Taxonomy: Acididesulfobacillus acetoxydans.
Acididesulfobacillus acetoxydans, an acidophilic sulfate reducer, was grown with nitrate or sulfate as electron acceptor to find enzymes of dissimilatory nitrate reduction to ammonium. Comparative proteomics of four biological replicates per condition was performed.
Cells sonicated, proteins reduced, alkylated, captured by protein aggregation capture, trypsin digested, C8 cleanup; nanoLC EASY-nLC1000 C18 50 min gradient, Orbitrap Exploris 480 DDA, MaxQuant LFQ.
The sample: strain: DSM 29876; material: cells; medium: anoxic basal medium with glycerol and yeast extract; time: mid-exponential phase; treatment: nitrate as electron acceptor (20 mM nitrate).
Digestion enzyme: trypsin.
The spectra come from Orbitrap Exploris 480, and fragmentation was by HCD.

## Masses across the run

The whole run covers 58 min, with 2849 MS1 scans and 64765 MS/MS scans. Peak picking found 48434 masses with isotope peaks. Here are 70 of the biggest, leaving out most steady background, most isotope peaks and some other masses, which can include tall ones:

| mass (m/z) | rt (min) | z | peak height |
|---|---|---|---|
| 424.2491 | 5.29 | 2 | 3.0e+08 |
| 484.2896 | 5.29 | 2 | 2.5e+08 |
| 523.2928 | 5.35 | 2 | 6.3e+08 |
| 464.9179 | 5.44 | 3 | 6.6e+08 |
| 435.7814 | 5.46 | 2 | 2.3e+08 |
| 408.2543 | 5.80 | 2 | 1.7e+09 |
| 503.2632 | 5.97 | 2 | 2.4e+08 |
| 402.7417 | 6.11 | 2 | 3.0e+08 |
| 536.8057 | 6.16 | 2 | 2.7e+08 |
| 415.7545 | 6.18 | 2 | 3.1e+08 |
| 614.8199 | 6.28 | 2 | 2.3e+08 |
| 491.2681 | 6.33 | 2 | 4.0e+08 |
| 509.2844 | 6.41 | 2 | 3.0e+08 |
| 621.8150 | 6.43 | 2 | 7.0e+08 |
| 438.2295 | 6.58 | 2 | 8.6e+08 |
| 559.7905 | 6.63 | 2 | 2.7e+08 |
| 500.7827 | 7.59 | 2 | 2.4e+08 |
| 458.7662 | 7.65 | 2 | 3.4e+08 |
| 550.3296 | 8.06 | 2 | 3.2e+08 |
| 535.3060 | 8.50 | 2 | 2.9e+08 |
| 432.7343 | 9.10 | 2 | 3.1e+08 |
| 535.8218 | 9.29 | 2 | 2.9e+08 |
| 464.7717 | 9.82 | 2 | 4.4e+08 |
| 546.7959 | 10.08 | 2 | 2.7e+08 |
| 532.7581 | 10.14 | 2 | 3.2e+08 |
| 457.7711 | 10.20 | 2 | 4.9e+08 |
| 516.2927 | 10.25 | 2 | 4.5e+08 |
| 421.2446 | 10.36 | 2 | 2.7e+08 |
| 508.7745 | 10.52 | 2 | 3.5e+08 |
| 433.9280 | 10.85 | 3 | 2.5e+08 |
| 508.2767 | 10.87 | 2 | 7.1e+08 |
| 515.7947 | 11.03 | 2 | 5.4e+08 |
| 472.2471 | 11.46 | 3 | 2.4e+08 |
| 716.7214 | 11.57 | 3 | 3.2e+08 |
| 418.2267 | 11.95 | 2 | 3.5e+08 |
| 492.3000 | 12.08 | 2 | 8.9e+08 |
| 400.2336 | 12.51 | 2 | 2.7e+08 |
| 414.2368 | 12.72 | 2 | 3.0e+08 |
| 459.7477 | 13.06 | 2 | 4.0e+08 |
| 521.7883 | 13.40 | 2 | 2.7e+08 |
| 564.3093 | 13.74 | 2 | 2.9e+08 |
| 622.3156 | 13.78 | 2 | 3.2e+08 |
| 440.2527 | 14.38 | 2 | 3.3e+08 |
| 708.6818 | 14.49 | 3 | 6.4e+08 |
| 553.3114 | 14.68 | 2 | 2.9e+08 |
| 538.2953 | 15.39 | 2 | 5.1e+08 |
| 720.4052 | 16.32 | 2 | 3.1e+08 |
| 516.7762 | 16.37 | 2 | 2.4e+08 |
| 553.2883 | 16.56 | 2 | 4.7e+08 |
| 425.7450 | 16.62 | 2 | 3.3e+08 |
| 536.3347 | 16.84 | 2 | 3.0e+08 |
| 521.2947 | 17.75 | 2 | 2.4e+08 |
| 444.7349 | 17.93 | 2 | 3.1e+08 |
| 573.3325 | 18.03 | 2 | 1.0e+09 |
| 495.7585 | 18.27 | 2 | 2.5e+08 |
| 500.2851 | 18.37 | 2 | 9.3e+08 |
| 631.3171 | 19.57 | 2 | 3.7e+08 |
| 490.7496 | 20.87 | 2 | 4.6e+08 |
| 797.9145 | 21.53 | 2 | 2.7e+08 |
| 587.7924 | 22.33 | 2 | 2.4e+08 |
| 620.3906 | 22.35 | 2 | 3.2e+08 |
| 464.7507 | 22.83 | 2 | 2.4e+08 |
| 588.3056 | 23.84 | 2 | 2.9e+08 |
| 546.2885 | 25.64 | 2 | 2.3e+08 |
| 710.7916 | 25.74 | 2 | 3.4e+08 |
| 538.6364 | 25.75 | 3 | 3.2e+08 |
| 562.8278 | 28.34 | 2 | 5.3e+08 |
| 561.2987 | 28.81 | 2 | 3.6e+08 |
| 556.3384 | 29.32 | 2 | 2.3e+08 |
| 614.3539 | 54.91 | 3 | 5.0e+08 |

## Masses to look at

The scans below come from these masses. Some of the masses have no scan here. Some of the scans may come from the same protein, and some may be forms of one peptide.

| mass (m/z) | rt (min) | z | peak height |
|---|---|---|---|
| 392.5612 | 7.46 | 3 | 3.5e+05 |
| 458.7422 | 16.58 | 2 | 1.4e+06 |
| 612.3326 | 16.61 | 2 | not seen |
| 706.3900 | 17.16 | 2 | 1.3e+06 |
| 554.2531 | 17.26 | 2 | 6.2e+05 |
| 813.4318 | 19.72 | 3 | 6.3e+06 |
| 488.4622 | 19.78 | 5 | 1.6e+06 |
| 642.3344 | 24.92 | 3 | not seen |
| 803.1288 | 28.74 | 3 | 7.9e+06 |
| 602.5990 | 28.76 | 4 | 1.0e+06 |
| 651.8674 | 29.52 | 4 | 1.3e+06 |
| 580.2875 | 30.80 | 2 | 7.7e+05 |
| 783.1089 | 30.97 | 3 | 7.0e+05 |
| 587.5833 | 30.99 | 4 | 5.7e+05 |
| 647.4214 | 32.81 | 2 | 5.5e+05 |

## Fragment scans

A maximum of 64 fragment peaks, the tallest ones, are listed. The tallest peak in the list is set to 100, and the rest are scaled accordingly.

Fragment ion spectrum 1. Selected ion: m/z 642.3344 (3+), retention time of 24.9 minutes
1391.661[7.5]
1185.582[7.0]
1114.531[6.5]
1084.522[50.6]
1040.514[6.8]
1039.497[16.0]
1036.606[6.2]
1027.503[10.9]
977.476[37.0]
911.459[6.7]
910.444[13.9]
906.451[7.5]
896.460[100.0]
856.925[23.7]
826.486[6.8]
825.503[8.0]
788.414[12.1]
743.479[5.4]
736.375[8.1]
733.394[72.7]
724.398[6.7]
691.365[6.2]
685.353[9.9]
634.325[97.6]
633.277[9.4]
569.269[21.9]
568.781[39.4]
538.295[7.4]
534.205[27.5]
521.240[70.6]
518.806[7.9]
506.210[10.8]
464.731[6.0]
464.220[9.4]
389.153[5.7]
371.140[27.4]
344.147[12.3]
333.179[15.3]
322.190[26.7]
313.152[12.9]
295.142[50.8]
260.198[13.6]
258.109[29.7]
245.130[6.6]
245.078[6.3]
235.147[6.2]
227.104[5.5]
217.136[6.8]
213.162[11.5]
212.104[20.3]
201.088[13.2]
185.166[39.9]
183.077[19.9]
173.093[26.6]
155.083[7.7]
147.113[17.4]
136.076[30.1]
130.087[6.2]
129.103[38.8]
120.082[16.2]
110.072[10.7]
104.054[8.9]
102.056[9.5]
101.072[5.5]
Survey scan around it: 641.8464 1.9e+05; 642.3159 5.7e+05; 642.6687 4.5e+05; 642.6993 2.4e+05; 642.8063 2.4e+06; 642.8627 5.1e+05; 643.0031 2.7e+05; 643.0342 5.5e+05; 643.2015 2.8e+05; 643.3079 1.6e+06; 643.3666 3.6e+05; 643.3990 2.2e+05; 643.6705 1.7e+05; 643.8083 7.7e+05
Putative peptide: IVDEVLAAHPQSVEDFR
ID confidence: 90%
Runners-up: -
Peaks accounted for:
101.072	Imm-Q
102.056	Imm-E
110.072	Imm-H
120.082	Imm-F
185.166	a2
213.162	b2
322.190	y2
538.295	b5-H2O
685.353	y12^2
736.375	b14-NH3^2
856.925	y15^2
906.451	y16^2
977.476	y8
1114.531	y9
1185.582	y10

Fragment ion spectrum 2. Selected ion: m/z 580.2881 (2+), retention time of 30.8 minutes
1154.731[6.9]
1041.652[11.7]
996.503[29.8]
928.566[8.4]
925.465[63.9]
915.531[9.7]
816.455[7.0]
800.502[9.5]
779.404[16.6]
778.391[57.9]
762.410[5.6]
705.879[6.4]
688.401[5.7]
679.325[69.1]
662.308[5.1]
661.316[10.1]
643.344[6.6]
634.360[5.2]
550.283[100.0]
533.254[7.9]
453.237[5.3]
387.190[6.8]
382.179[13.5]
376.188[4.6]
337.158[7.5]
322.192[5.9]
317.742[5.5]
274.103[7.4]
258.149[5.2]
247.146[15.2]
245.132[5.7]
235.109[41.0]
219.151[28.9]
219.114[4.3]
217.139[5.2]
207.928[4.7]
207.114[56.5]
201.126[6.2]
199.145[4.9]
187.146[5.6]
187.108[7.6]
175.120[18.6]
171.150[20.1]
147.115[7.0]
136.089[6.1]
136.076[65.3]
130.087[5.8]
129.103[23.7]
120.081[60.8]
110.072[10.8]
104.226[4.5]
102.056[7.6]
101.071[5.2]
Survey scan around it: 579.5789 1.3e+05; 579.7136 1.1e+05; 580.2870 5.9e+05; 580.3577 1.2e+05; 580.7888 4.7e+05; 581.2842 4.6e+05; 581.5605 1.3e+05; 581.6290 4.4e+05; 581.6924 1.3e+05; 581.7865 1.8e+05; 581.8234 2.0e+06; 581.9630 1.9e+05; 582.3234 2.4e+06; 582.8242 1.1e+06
Putative peptide: YAFVEPMFR
ID confidence: 99%
Runners-up: -
Peaks accounted for:
102.056	Imm-E
120.081	Imm-F
136.076	Imm-Y
175.120	y1
207.114	a2
219.114	internal AF
219.151	internal FV-CO
235.109	b2
247.146	internal FV
322.192	y2
376.188	internal FVE
382.179	b3
453.237	y3
533.254	y4-NH3
550.283	y4
661.316	y5-H2O
662.308	y5-NH3
679.325	y5
778.391	y6
925.465	y7
996.503	y8

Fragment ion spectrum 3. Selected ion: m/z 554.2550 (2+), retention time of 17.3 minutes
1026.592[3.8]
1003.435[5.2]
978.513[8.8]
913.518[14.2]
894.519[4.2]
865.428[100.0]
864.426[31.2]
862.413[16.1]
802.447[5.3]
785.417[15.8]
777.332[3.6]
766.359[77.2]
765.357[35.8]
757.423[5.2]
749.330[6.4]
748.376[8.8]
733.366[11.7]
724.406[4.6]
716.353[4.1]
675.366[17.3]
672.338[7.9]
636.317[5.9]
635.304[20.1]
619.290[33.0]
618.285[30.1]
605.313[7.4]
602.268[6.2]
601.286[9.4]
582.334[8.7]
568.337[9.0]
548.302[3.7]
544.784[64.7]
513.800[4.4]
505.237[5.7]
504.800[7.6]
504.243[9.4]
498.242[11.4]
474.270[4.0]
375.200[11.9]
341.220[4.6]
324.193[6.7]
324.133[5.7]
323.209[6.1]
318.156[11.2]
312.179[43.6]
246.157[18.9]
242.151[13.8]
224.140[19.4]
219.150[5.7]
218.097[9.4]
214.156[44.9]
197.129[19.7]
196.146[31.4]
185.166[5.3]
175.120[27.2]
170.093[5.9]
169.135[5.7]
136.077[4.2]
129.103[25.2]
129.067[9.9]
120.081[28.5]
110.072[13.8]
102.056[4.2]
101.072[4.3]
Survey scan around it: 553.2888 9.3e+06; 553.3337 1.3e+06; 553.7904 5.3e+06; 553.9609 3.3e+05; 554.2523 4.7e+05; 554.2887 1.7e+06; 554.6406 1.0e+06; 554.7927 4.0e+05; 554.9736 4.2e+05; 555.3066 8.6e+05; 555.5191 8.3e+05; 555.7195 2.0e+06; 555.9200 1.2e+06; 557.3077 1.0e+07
Putative peptide: NMEQMVEAR
ID confidence: 90%
Runners-up: -
Peaks accounted for:
101.072	Imm-Q
102.056	Imm-E
175.120	y1
218.097	a2
246.157	y2
375.200	y3
474.270	y4
605.313	y5
733.366	y6
862.413	y7
Further peaks fit a co-eluting peptide: QIVFNEEAR (2+), giving b2 242.151, b3 341.220, y4 504.243, y5 618.285, y6 765.357, y7 864.426

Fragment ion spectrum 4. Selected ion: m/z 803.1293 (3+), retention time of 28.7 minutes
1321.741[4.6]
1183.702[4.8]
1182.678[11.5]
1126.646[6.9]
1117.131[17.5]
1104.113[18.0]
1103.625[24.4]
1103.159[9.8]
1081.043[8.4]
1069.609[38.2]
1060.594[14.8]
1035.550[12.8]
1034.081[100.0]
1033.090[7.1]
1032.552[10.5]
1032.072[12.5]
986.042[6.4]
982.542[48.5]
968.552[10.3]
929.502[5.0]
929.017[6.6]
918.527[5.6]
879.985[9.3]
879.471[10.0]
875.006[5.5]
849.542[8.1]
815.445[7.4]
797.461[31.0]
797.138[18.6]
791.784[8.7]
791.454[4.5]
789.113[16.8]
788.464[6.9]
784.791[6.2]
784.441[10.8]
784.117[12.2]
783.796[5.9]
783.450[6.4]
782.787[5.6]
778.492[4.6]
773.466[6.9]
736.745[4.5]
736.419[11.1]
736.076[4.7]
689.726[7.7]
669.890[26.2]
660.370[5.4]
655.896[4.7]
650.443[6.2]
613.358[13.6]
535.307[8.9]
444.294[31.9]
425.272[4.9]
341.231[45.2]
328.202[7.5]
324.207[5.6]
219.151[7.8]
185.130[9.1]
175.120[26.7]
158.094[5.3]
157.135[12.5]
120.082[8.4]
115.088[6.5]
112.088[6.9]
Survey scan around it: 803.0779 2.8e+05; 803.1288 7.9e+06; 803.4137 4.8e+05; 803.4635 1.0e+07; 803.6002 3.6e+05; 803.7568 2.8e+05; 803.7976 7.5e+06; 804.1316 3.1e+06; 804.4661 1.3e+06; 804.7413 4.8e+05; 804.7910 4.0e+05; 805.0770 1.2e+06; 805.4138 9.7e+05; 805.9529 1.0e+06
Putative peptide: AIRPLVQAFGERPQALSEVGLR
ID confidence: 99%
Runners-up: -
Peaks accounted for:
112.088	Imm-R-NH3
120.082	Imm-F
157.135	a2
158.094	y1-NH3
175.120	y1
185.130	b2
324.207	b3-NH3
328.202	y3-NH3
341.231	b3
425.272	b8^2
444.294	y4
535.307	y10^2
613.358	y11^2
650.443	b6
660.370	y6
669.890	b12^2
689.726	y19^3
773.466	y7
778.492	b7
797.138	prec-H2O^3
797.461	prec-NH3^3
815.445	y15^2
849.542	b8
879.471	y16^2
929.017	y17^2
982.542	b18^2
1032.072	b19^2
1034.081	y19^2
1060.594	b20^2
1069.609	y10
1103.625	y20-NH3^2
1117.131	b21^2
1182.678	b11
1321.741	b12-NH3

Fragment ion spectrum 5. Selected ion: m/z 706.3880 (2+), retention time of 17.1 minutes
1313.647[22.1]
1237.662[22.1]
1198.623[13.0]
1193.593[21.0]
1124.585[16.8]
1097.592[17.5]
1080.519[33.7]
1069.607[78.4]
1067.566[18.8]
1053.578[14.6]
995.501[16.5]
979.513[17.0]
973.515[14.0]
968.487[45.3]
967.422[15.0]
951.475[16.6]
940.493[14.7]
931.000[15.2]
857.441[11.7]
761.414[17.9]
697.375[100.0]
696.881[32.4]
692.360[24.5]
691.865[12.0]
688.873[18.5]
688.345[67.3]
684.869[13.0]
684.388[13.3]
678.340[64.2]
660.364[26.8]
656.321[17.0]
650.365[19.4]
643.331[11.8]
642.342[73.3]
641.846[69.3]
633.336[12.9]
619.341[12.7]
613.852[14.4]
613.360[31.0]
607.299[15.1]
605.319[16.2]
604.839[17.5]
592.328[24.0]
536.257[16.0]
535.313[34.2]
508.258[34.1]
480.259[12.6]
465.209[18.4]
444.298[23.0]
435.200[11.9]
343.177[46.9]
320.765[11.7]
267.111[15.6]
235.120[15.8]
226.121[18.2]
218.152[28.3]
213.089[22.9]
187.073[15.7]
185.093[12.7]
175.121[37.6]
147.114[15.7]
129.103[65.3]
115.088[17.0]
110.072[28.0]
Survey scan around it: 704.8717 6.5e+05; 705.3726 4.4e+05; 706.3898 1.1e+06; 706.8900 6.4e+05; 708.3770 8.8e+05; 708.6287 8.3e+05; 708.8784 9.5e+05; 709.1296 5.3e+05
Relative to scan 4, the neutral mass is about 995.60 Da lighter. The peaks in common include scan 4's y1, y4, y6, y10, y10^2 and y11^2. Moved by the same mass, divided by the ion's charge: scan 4's b11 to 187.073 (b2 here), b21^2 to 619.341 (b12^2 here).
Putative peptide: GERPQALSEVGLR
ID confidence: 99%
Runners-up: -
Peaks accounted for:
175.121	y1
187.073	b2
343.177	b3
444.298	y4
535.313	y10^2
604.839	y11-NH3^2
613.360	y11^2
619.341	b12^2
660.364	y6
697.375	prec-H2O^2
940.493	a9
951.475	b9-NH3
968.487	b9
1067.566	b10
1069.607	y10
1124.585	b11
1237.662	b12

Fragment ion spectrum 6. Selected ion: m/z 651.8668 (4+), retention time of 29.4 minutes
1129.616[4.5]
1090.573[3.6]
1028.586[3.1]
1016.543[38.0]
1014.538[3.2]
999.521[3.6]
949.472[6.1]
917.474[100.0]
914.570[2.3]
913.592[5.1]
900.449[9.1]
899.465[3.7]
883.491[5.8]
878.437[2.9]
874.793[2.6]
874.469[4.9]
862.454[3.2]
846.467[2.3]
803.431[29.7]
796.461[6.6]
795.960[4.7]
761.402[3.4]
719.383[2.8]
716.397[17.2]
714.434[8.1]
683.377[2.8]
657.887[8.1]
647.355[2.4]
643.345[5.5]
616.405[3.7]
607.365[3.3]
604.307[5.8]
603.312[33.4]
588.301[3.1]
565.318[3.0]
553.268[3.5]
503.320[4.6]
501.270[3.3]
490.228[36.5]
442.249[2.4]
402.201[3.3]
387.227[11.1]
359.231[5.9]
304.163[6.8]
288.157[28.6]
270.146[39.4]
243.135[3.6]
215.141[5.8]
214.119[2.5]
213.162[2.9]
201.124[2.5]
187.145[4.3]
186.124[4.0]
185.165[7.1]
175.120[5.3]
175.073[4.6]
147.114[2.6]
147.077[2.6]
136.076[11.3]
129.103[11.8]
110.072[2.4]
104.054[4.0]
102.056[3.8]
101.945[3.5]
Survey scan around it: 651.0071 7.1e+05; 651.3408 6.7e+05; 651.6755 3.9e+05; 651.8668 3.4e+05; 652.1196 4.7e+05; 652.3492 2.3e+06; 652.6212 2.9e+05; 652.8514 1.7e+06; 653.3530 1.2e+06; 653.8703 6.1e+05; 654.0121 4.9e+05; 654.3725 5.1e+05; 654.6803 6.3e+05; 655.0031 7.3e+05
Putative peptide: IGKNVLEEMYLTGKDPSLIVKEK
ID confidence: 90%
Runners-up: -
Peaks accounted for:
102.056	Imm-E
104.054	Imm-M
129.103	y1-H2O
136.076	Imm-Y
147.114	y1
387.227	y3-NH3
402.201	internal TGKD
442.249	b8^2
503.320	y4
607.365	y11^2
616.405	y5
647.355	prec-H2O^4
657.887	y12^2
714.434	y13^2
795.960	y14^2
796.461	y14^2 isotope
883.491	b8
1014.538	b9
1028.586	y9

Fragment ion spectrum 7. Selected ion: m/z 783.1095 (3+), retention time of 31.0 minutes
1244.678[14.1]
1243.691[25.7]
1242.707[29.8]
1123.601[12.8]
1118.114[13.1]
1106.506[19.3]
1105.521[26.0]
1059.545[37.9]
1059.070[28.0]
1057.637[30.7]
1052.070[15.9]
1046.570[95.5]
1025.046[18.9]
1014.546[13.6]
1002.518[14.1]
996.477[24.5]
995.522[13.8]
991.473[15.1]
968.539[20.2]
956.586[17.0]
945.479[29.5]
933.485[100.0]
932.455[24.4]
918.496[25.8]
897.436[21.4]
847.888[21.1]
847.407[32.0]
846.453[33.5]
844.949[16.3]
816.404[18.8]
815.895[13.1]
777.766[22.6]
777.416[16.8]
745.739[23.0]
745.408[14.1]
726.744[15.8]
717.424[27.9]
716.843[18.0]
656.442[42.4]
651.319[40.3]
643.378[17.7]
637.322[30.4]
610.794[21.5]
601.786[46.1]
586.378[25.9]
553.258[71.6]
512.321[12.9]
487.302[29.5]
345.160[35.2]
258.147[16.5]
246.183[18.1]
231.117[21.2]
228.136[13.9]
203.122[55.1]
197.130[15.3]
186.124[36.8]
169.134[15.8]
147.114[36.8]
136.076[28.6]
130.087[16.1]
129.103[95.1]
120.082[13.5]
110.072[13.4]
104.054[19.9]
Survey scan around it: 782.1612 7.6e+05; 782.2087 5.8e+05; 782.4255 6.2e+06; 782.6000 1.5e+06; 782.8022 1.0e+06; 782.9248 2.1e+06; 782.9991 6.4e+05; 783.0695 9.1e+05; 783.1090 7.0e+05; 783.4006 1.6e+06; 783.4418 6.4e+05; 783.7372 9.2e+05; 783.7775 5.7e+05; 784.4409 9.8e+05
Compared with scan 6, the neutral mass is about 257.13 Da lighter. The peaks in common include scan 6's b9 and y1. Shifted by that mass: scan 6's y4 to 246.183 (y2 here).
Putative peptide: IGKNVLEEMYLTGKDPSLIVK
ID confidence: 90%
Runners-up: -
Peaks accounted for:
104.054	Imm-M
129.103	y1-H2O
130.087	y1-NH3
136.076	Imm-Y
147.114	y1
246.183	y2
512.321	b5
637.322	b11-NH3^2
656.442	y6
846.453	b15^2
918.496	y16^2
956.586	y9
1014.546	b9
1025.046	y18^2
1057.637	y10
Further peaks fit a co-eluting peptide: MVNIAMHGHNPVLSEMVVAAAR (3+), giving b2 231.117, b3 345.160, y5 487.302, y9 933.485, b9 991.473, y10 1046.570

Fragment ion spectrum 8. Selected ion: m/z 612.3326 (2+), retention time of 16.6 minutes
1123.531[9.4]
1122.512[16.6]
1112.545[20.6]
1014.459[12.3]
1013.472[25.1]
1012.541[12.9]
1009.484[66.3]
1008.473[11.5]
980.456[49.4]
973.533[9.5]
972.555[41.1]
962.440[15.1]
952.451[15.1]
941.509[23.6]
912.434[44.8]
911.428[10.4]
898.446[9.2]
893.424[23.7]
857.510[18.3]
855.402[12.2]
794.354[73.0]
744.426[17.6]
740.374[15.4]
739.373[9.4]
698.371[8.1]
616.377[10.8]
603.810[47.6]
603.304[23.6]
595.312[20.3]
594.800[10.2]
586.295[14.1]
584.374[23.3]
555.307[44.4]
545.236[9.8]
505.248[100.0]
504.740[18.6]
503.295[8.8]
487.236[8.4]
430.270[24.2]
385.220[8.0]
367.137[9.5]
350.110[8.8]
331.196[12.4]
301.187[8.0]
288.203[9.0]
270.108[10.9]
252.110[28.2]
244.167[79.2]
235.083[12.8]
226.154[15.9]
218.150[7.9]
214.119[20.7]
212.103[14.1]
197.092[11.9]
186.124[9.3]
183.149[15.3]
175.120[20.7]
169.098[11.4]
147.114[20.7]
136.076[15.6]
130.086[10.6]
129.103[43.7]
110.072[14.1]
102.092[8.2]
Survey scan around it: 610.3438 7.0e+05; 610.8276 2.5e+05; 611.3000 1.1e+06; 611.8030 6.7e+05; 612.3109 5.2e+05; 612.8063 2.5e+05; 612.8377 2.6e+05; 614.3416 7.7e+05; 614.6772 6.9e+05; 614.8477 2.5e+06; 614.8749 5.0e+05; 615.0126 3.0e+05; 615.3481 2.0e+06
Putative peptide: NHDLQLTNLR
ID confidence: 99%
Runners-up: -
Peaks accounted for:
110.072	Imm-H
175.120	y1
235.083	b2-NH3
252.110	b2
288.203	y2
350.110	b3-NH3
367.137	b3
385.220	y3-NH3
503.295	y4
555.307	y9^2
603.810	prec-NH3^2
616.377	y5
857.510	y7
972.555	y8
Further peaks fit a co-eluting peptide: VNPGDGAFYGPK (2+), giving y1 147.114, b2 214.119, y2 244.167, y3 301.187, y7 739.373, y9 911.428, y10 1008.473

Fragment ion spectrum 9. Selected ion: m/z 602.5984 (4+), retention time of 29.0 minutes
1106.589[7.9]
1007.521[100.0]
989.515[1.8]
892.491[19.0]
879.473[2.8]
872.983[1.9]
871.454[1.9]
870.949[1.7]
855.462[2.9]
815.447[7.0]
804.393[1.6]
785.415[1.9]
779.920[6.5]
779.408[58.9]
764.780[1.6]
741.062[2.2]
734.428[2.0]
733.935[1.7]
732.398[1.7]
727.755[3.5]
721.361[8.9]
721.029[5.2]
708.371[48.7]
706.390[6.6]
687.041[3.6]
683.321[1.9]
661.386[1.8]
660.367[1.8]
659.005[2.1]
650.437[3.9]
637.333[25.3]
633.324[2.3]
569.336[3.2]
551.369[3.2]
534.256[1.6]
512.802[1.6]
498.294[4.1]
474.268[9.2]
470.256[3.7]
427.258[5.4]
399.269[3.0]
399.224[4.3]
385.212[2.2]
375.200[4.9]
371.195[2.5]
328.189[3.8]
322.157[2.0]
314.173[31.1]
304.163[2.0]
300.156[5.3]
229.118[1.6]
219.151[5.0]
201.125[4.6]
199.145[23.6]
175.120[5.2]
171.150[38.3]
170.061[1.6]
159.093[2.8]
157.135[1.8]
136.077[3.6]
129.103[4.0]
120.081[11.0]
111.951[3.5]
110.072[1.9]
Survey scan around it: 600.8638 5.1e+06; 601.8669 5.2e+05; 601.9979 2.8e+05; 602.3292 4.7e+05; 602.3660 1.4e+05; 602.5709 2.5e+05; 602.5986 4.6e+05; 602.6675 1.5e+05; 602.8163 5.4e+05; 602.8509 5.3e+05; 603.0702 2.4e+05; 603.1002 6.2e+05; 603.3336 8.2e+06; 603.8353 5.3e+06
Same neutral mass as scan 4, in a different charge state and at about the same time. Shared peaks include that scan's b6, y1, y6, y15^2 and y16^2.
Putative peptide: AIRPLVQAFGERPQALSEVGLR
ID confidence: 90%
Runners-up: -
Peaks accounted for:
120.081	Imm-F
157.135	a2
175.120	y1
551.369	b5
650.437	b6
660.367	y6
706.390	y13^2
779.920	y14^2
815.447	y15^2
879.473	y16^2
Further peaks fit a co-eluting peptide: VVDLAAYVAER (2+), giving b2 199.145, y2 304.163, b3 314.173, y3 375.200, b4 427.258, y4 474.268, b5 498.294, b6 569.336, y5 637.333, y6 708.371, b7 732.398, y7 779.408, y8 892.491, y9 1007.521, y10 1106.589

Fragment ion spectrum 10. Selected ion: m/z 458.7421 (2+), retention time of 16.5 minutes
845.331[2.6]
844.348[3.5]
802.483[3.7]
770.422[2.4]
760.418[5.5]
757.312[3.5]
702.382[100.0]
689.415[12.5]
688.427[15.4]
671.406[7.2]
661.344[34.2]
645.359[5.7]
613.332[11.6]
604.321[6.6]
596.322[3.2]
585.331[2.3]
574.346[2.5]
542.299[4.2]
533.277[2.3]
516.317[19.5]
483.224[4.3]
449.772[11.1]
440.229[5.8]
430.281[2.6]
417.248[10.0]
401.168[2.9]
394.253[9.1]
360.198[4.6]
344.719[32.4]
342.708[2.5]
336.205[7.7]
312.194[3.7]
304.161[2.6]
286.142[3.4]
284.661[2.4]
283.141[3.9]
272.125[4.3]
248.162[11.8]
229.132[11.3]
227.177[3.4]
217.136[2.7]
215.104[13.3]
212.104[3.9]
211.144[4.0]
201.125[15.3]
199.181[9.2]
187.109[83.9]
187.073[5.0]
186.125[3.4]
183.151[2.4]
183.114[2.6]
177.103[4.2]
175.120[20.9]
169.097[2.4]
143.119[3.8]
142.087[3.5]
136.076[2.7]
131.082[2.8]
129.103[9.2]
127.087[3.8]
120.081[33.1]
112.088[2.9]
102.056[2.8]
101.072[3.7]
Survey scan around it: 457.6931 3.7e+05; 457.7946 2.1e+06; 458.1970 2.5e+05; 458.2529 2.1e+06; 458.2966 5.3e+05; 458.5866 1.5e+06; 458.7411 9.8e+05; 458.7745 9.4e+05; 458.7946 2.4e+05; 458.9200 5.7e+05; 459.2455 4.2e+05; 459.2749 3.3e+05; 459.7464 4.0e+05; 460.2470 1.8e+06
Putative peptide: DVGEVLER
ID confidence: 99%
Runners-up: -
Peaks accounted for:
102.056	Imm-E
112.088	Imm-R-NH3
175.120	y1
187.073	internal GE
187.109	a2
215.104	b2
272.125	b3
286.142	internal VGE
304.161	y2
401.168	b4
417.248	y3
516.317	y4
645.359	y5
702.382	y6
Further peaks fit a co-eluting peptide: GKDLQAVGFPNAR (3+), giving b2 186.125, y3 360.198, b5 542.299, y5 604.321, b6 613.332, y6 661.344, y7 760.418

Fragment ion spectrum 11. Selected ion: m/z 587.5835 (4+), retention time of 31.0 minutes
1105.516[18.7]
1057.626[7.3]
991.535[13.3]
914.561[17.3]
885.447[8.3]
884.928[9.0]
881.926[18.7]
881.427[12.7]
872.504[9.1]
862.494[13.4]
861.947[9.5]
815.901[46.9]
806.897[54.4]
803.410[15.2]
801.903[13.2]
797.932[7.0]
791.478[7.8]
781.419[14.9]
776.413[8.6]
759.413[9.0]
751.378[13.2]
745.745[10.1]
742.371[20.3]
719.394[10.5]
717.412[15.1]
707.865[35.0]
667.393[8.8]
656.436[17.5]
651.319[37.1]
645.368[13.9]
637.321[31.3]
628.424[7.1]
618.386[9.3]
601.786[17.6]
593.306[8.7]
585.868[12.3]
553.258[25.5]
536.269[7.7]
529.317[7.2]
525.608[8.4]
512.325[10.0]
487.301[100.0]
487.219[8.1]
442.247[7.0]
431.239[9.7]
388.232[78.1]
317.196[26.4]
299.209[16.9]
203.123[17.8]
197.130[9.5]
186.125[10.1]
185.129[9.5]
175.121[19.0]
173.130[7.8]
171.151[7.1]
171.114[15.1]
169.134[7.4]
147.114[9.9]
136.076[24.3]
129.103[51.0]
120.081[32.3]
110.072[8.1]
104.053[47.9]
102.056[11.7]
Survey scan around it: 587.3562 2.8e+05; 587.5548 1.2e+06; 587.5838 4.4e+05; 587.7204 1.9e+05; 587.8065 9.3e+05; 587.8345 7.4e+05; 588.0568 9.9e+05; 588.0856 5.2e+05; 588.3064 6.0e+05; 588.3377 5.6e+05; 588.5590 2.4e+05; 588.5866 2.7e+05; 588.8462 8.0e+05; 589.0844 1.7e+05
The same neutral mass as scan 7, at another charge and at about the same time. The peaks in common include that scan's b5, y1, y6 and y10.
Putative peptide: IGKNVLEEMYLTGKDPSLIVK
ID confidence: 99%
Runners-up: -
Peaks accounted for:
102.056	Imm-E
104.053	Imm-M
129.103	y1-H2O
136.076	Imm-Y
147.114	y1
171.114	b2
299.209	b3
442.247	b8^2
512.325	b5
529.317	y10^2
585.868	y11^2
637.321	b11-NH3^2
656.436	y6
667.393	y12^2
861.947	y15^2
1057.626	y10
Further peaks fit a co-eluting peptide: MVNIAMHGHNPVLSEMVVAAAR (4+), giving y1 175.121, y3 317.196, y4 388.232, y5 487.301, y7 717.412

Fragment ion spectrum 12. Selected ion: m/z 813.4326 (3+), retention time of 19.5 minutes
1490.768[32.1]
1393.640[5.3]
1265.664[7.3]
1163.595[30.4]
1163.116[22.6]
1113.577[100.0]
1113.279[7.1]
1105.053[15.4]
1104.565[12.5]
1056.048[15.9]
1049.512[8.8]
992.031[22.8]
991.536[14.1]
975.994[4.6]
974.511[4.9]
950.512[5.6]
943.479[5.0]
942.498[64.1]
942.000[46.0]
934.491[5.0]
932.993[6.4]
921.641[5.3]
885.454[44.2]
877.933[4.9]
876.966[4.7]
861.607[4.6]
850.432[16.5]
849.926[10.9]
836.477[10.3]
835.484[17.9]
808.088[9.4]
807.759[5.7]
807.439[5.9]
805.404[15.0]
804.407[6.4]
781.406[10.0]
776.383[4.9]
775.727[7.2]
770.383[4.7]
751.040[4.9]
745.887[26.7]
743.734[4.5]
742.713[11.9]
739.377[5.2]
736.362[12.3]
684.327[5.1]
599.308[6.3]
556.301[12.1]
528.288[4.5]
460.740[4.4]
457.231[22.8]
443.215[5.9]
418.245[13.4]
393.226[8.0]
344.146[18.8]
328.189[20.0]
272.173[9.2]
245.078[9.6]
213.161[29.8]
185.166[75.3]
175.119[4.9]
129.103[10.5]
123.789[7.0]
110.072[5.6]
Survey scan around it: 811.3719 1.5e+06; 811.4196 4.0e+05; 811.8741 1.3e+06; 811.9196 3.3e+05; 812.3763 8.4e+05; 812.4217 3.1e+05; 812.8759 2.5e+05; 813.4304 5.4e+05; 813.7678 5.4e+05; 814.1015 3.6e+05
Compared with scan 1, the neutral mass is about 513.29 Da heavier. Recurring here: that scan's b2. Shifted by that mass, divided by the ion's charge: scan 1's y2 to 835.484 (y7 here), y8 to 1490.768 (y13 here), y12^2 to 942.000 (y17^2 here), y15^2 to 1113.577 (y20^2 here), y16^2 to 1163.116 (y21^2 here).
Putative peptide: IVDEVLAAHPQSVEDFRAGKEK
ID confidence: 99%
Runners-up: -
Peaks accounted for:
110.072	Imm-H
129.103	y1-H2O
185.166	a2
213.161	b2
245.078	internal DE
328.189	b3
344.146	internal VDE
393.226	internal LAAH
418.245	y7^2
443.215	internal VDEV
457.231	b4
556.301	b5
742.713	y20^3
745.887	y13^2
805.404	y14-H2O^2
807.439	prec-H2O^3
807.759	prec-NH3^3
808.088	prec-NH3^3 isotope
835.484	y7
849.926	y15^2
850.432	y15^2 isotope
885.454	y16^2
932.993	y17-H2O^2
942.000	y17^2
942.498	y17^2 isotope
950.512	y8
991.536	y18^2
992.031	y18^2 isotope
1056.048	y19^2
1104.565	y20-H2O^2
1105.053	y20-NH3^2
1113.577	y20^2
1163.116	y21^2
1265.664	y11
1490.768	y13

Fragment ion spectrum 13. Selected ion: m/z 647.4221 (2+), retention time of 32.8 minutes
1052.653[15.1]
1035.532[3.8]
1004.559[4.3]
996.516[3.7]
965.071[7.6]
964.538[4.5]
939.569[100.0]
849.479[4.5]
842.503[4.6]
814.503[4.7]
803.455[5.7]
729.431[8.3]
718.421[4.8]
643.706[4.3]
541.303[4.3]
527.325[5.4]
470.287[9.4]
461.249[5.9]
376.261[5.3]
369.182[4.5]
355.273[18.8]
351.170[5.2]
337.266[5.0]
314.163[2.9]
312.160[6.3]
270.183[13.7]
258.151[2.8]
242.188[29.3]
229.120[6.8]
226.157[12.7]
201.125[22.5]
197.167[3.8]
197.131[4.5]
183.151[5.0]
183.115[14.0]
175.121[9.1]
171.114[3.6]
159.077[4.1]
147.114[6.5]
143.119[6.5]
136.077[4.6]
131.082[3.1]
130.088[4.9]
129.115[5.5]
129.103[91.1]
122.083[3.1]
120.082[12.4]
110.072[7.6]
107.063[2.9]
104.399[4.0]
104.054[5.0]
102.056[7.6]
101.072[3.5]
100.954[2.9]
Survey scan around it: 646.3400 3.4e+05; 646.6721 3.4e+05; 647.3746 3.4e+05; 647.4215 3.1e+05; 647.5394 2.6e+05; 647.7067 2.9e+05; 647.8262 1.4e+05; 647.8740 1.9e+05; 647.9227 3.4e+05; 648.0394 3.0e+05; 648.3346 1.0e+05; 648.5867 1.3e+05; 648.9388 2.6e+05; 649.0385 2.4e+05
Putative peptide: LKIPLEALAGIR
ID confidence: 90%
Runners-up: -
Peaks accounted for:
102.056	Imm-E
129.115	Imm-R
175.121	y1
242.188	b2
337.266	b3-H2O
355.273	b3
470.287	y9^2
729.431	y7
939.569	y9
1052.653	y10

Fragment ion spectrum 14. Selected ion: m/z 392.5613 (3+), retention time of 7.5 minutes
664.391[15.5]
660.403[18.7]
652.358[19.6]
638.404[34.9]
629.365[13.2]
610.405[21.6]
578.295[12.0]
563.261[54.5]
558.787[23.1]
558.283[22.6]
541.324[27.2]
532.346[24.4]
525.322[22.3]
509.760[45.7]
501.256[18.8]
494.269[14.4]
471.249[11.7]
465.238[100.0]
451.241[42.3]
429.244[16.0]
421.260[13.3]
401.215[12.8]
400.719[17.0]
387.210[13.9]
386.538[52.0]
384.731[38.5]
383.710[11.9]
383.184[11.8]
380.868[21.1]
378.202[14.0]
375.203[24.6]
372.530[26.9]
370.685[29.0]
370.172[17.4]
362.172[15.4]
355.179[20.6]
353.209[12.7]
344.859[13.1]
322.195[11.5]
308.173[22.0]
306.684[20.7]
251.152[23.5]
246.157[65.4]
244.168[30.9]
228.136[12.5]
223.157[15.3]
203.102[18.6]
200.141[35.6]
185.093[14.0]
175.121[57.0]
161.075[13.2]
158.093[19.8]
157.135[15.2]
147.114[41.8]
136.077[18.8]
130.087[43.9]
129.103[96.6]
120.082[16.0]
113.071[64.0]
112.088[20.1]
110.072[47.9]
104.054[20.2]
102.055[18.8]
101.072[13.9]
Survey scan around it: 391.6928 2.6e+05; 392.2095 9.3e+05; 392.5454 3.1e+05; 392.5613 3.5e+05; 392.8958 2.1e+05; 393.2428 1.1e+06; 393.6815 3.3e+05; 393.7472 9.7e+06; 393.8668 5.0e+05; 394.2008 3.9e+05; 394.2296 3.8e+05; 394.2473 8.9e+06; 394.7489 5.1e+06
Putative peptide: TTEAIQSGLKK
ID confidence: 90%
Runners-up: -
Peaks accounted for:
101.072	Imm-Q
102.055	Imm-E
129.103	y1-H2O
130.087	y1-NH3
147.114	y1
185.093	b2-H2O
203.102	b2
223.157	y4^2
322.195	y6-NH3^2
532.346	y5
660.403	y6

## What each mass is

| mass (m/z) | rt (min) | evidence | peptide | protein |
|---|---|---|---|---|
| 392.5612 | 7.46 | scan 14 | TTEAIQSGLKK | ATPase (A0A8S0W1J7) |
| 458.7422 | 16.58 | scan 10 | DVGEVLER | FAD dependent oxidoreductase (A0A8S0WWK6) |
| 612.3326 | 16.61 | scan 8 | NHDLQLTNLR | Circadian input-output histidine kinase CikA (A0A8S0WEF9) |
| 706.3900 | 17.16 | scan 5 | GERPQALSEVGLR | DUF3786 domain-containing protein (A0A8S0XCK6) |
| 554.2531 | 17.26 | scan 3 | NMEQMVEAR | Circadian input-output histidine kinase CikA (A0A8S0WEF9) |
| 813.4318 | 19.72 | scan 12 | IVDEVLAAHPQSVEDFRAGKEK | gatB |
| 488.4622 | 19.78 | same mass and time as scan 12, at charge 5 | IVDEVLAAHPQSVEDFRAGKEK | gatB |
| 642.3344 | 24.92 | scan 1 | IVDEVLAAHPQSVEDFR | gatB |
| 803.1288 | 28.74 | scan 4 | AIRPLVQAFGERPQALSEVGLR | DUF3786 domain-containing protein (A0A8S0XCK6) |
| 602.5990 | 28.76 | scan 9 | AIRPLVQAFGERPQALSEVGLR | DUF3786 domain-containing protein (A0A8S0XCK6) |
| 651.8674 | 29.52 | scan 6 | IGKNVLEEMYLTGKDPSLIVKEK | gatB |
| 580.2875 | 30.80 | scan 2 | YAFVEPMFR | ATPase (A0A8S0W1J7) |
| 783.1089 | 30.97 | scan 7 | IGKNVLEEMYLTGKDPSLIVK | gatB |
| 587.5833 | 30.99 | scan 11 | IGKNVLEEMYLTGKDPSLIVK | gatB |
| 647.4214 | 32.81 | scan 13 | LKIPLEALAGIR | FAD dependent oxidoreductase (A0A8S0WWK6) |

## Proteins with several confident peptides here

- Scans 1, 6, 7, 11 and 12: 4 peptides of Aspartyl/glutamyl-tRNA(Asn/Gln) amidotransferase subunit B (gatB, A0A8S0WQ50). These scans cover residues 394-416 and 430-451 of its 482 residues.
- Scans 2 and 14: 2 peptides of ATPase (DEACI_0020, A0A8S0W1J7). These scans cover residues 97-107 and 355-363 of its 373 residues.
- Scans 3 and 8: 2 peptides of Circadian input-output histidine kinase CikA (DEACI_0732, A0A8S0WEF9). These scans cover residues 1511-1519 and 1527-1536 of its 2054 residues.
- Scans 4, 5 and 9: 2 peptides of DUF3786 domain-containing protein (DEACI_1749, A0A8S0XCK6). These scans cover residues 108-129 of its 202 residues.
- Scans 10 and 13: 2 peptides of FAD dependent oxidoreductase (DEACI_1004, A0A8S0WWK6). These scans cover residues 27-38 and 446-453 of its 533 residues.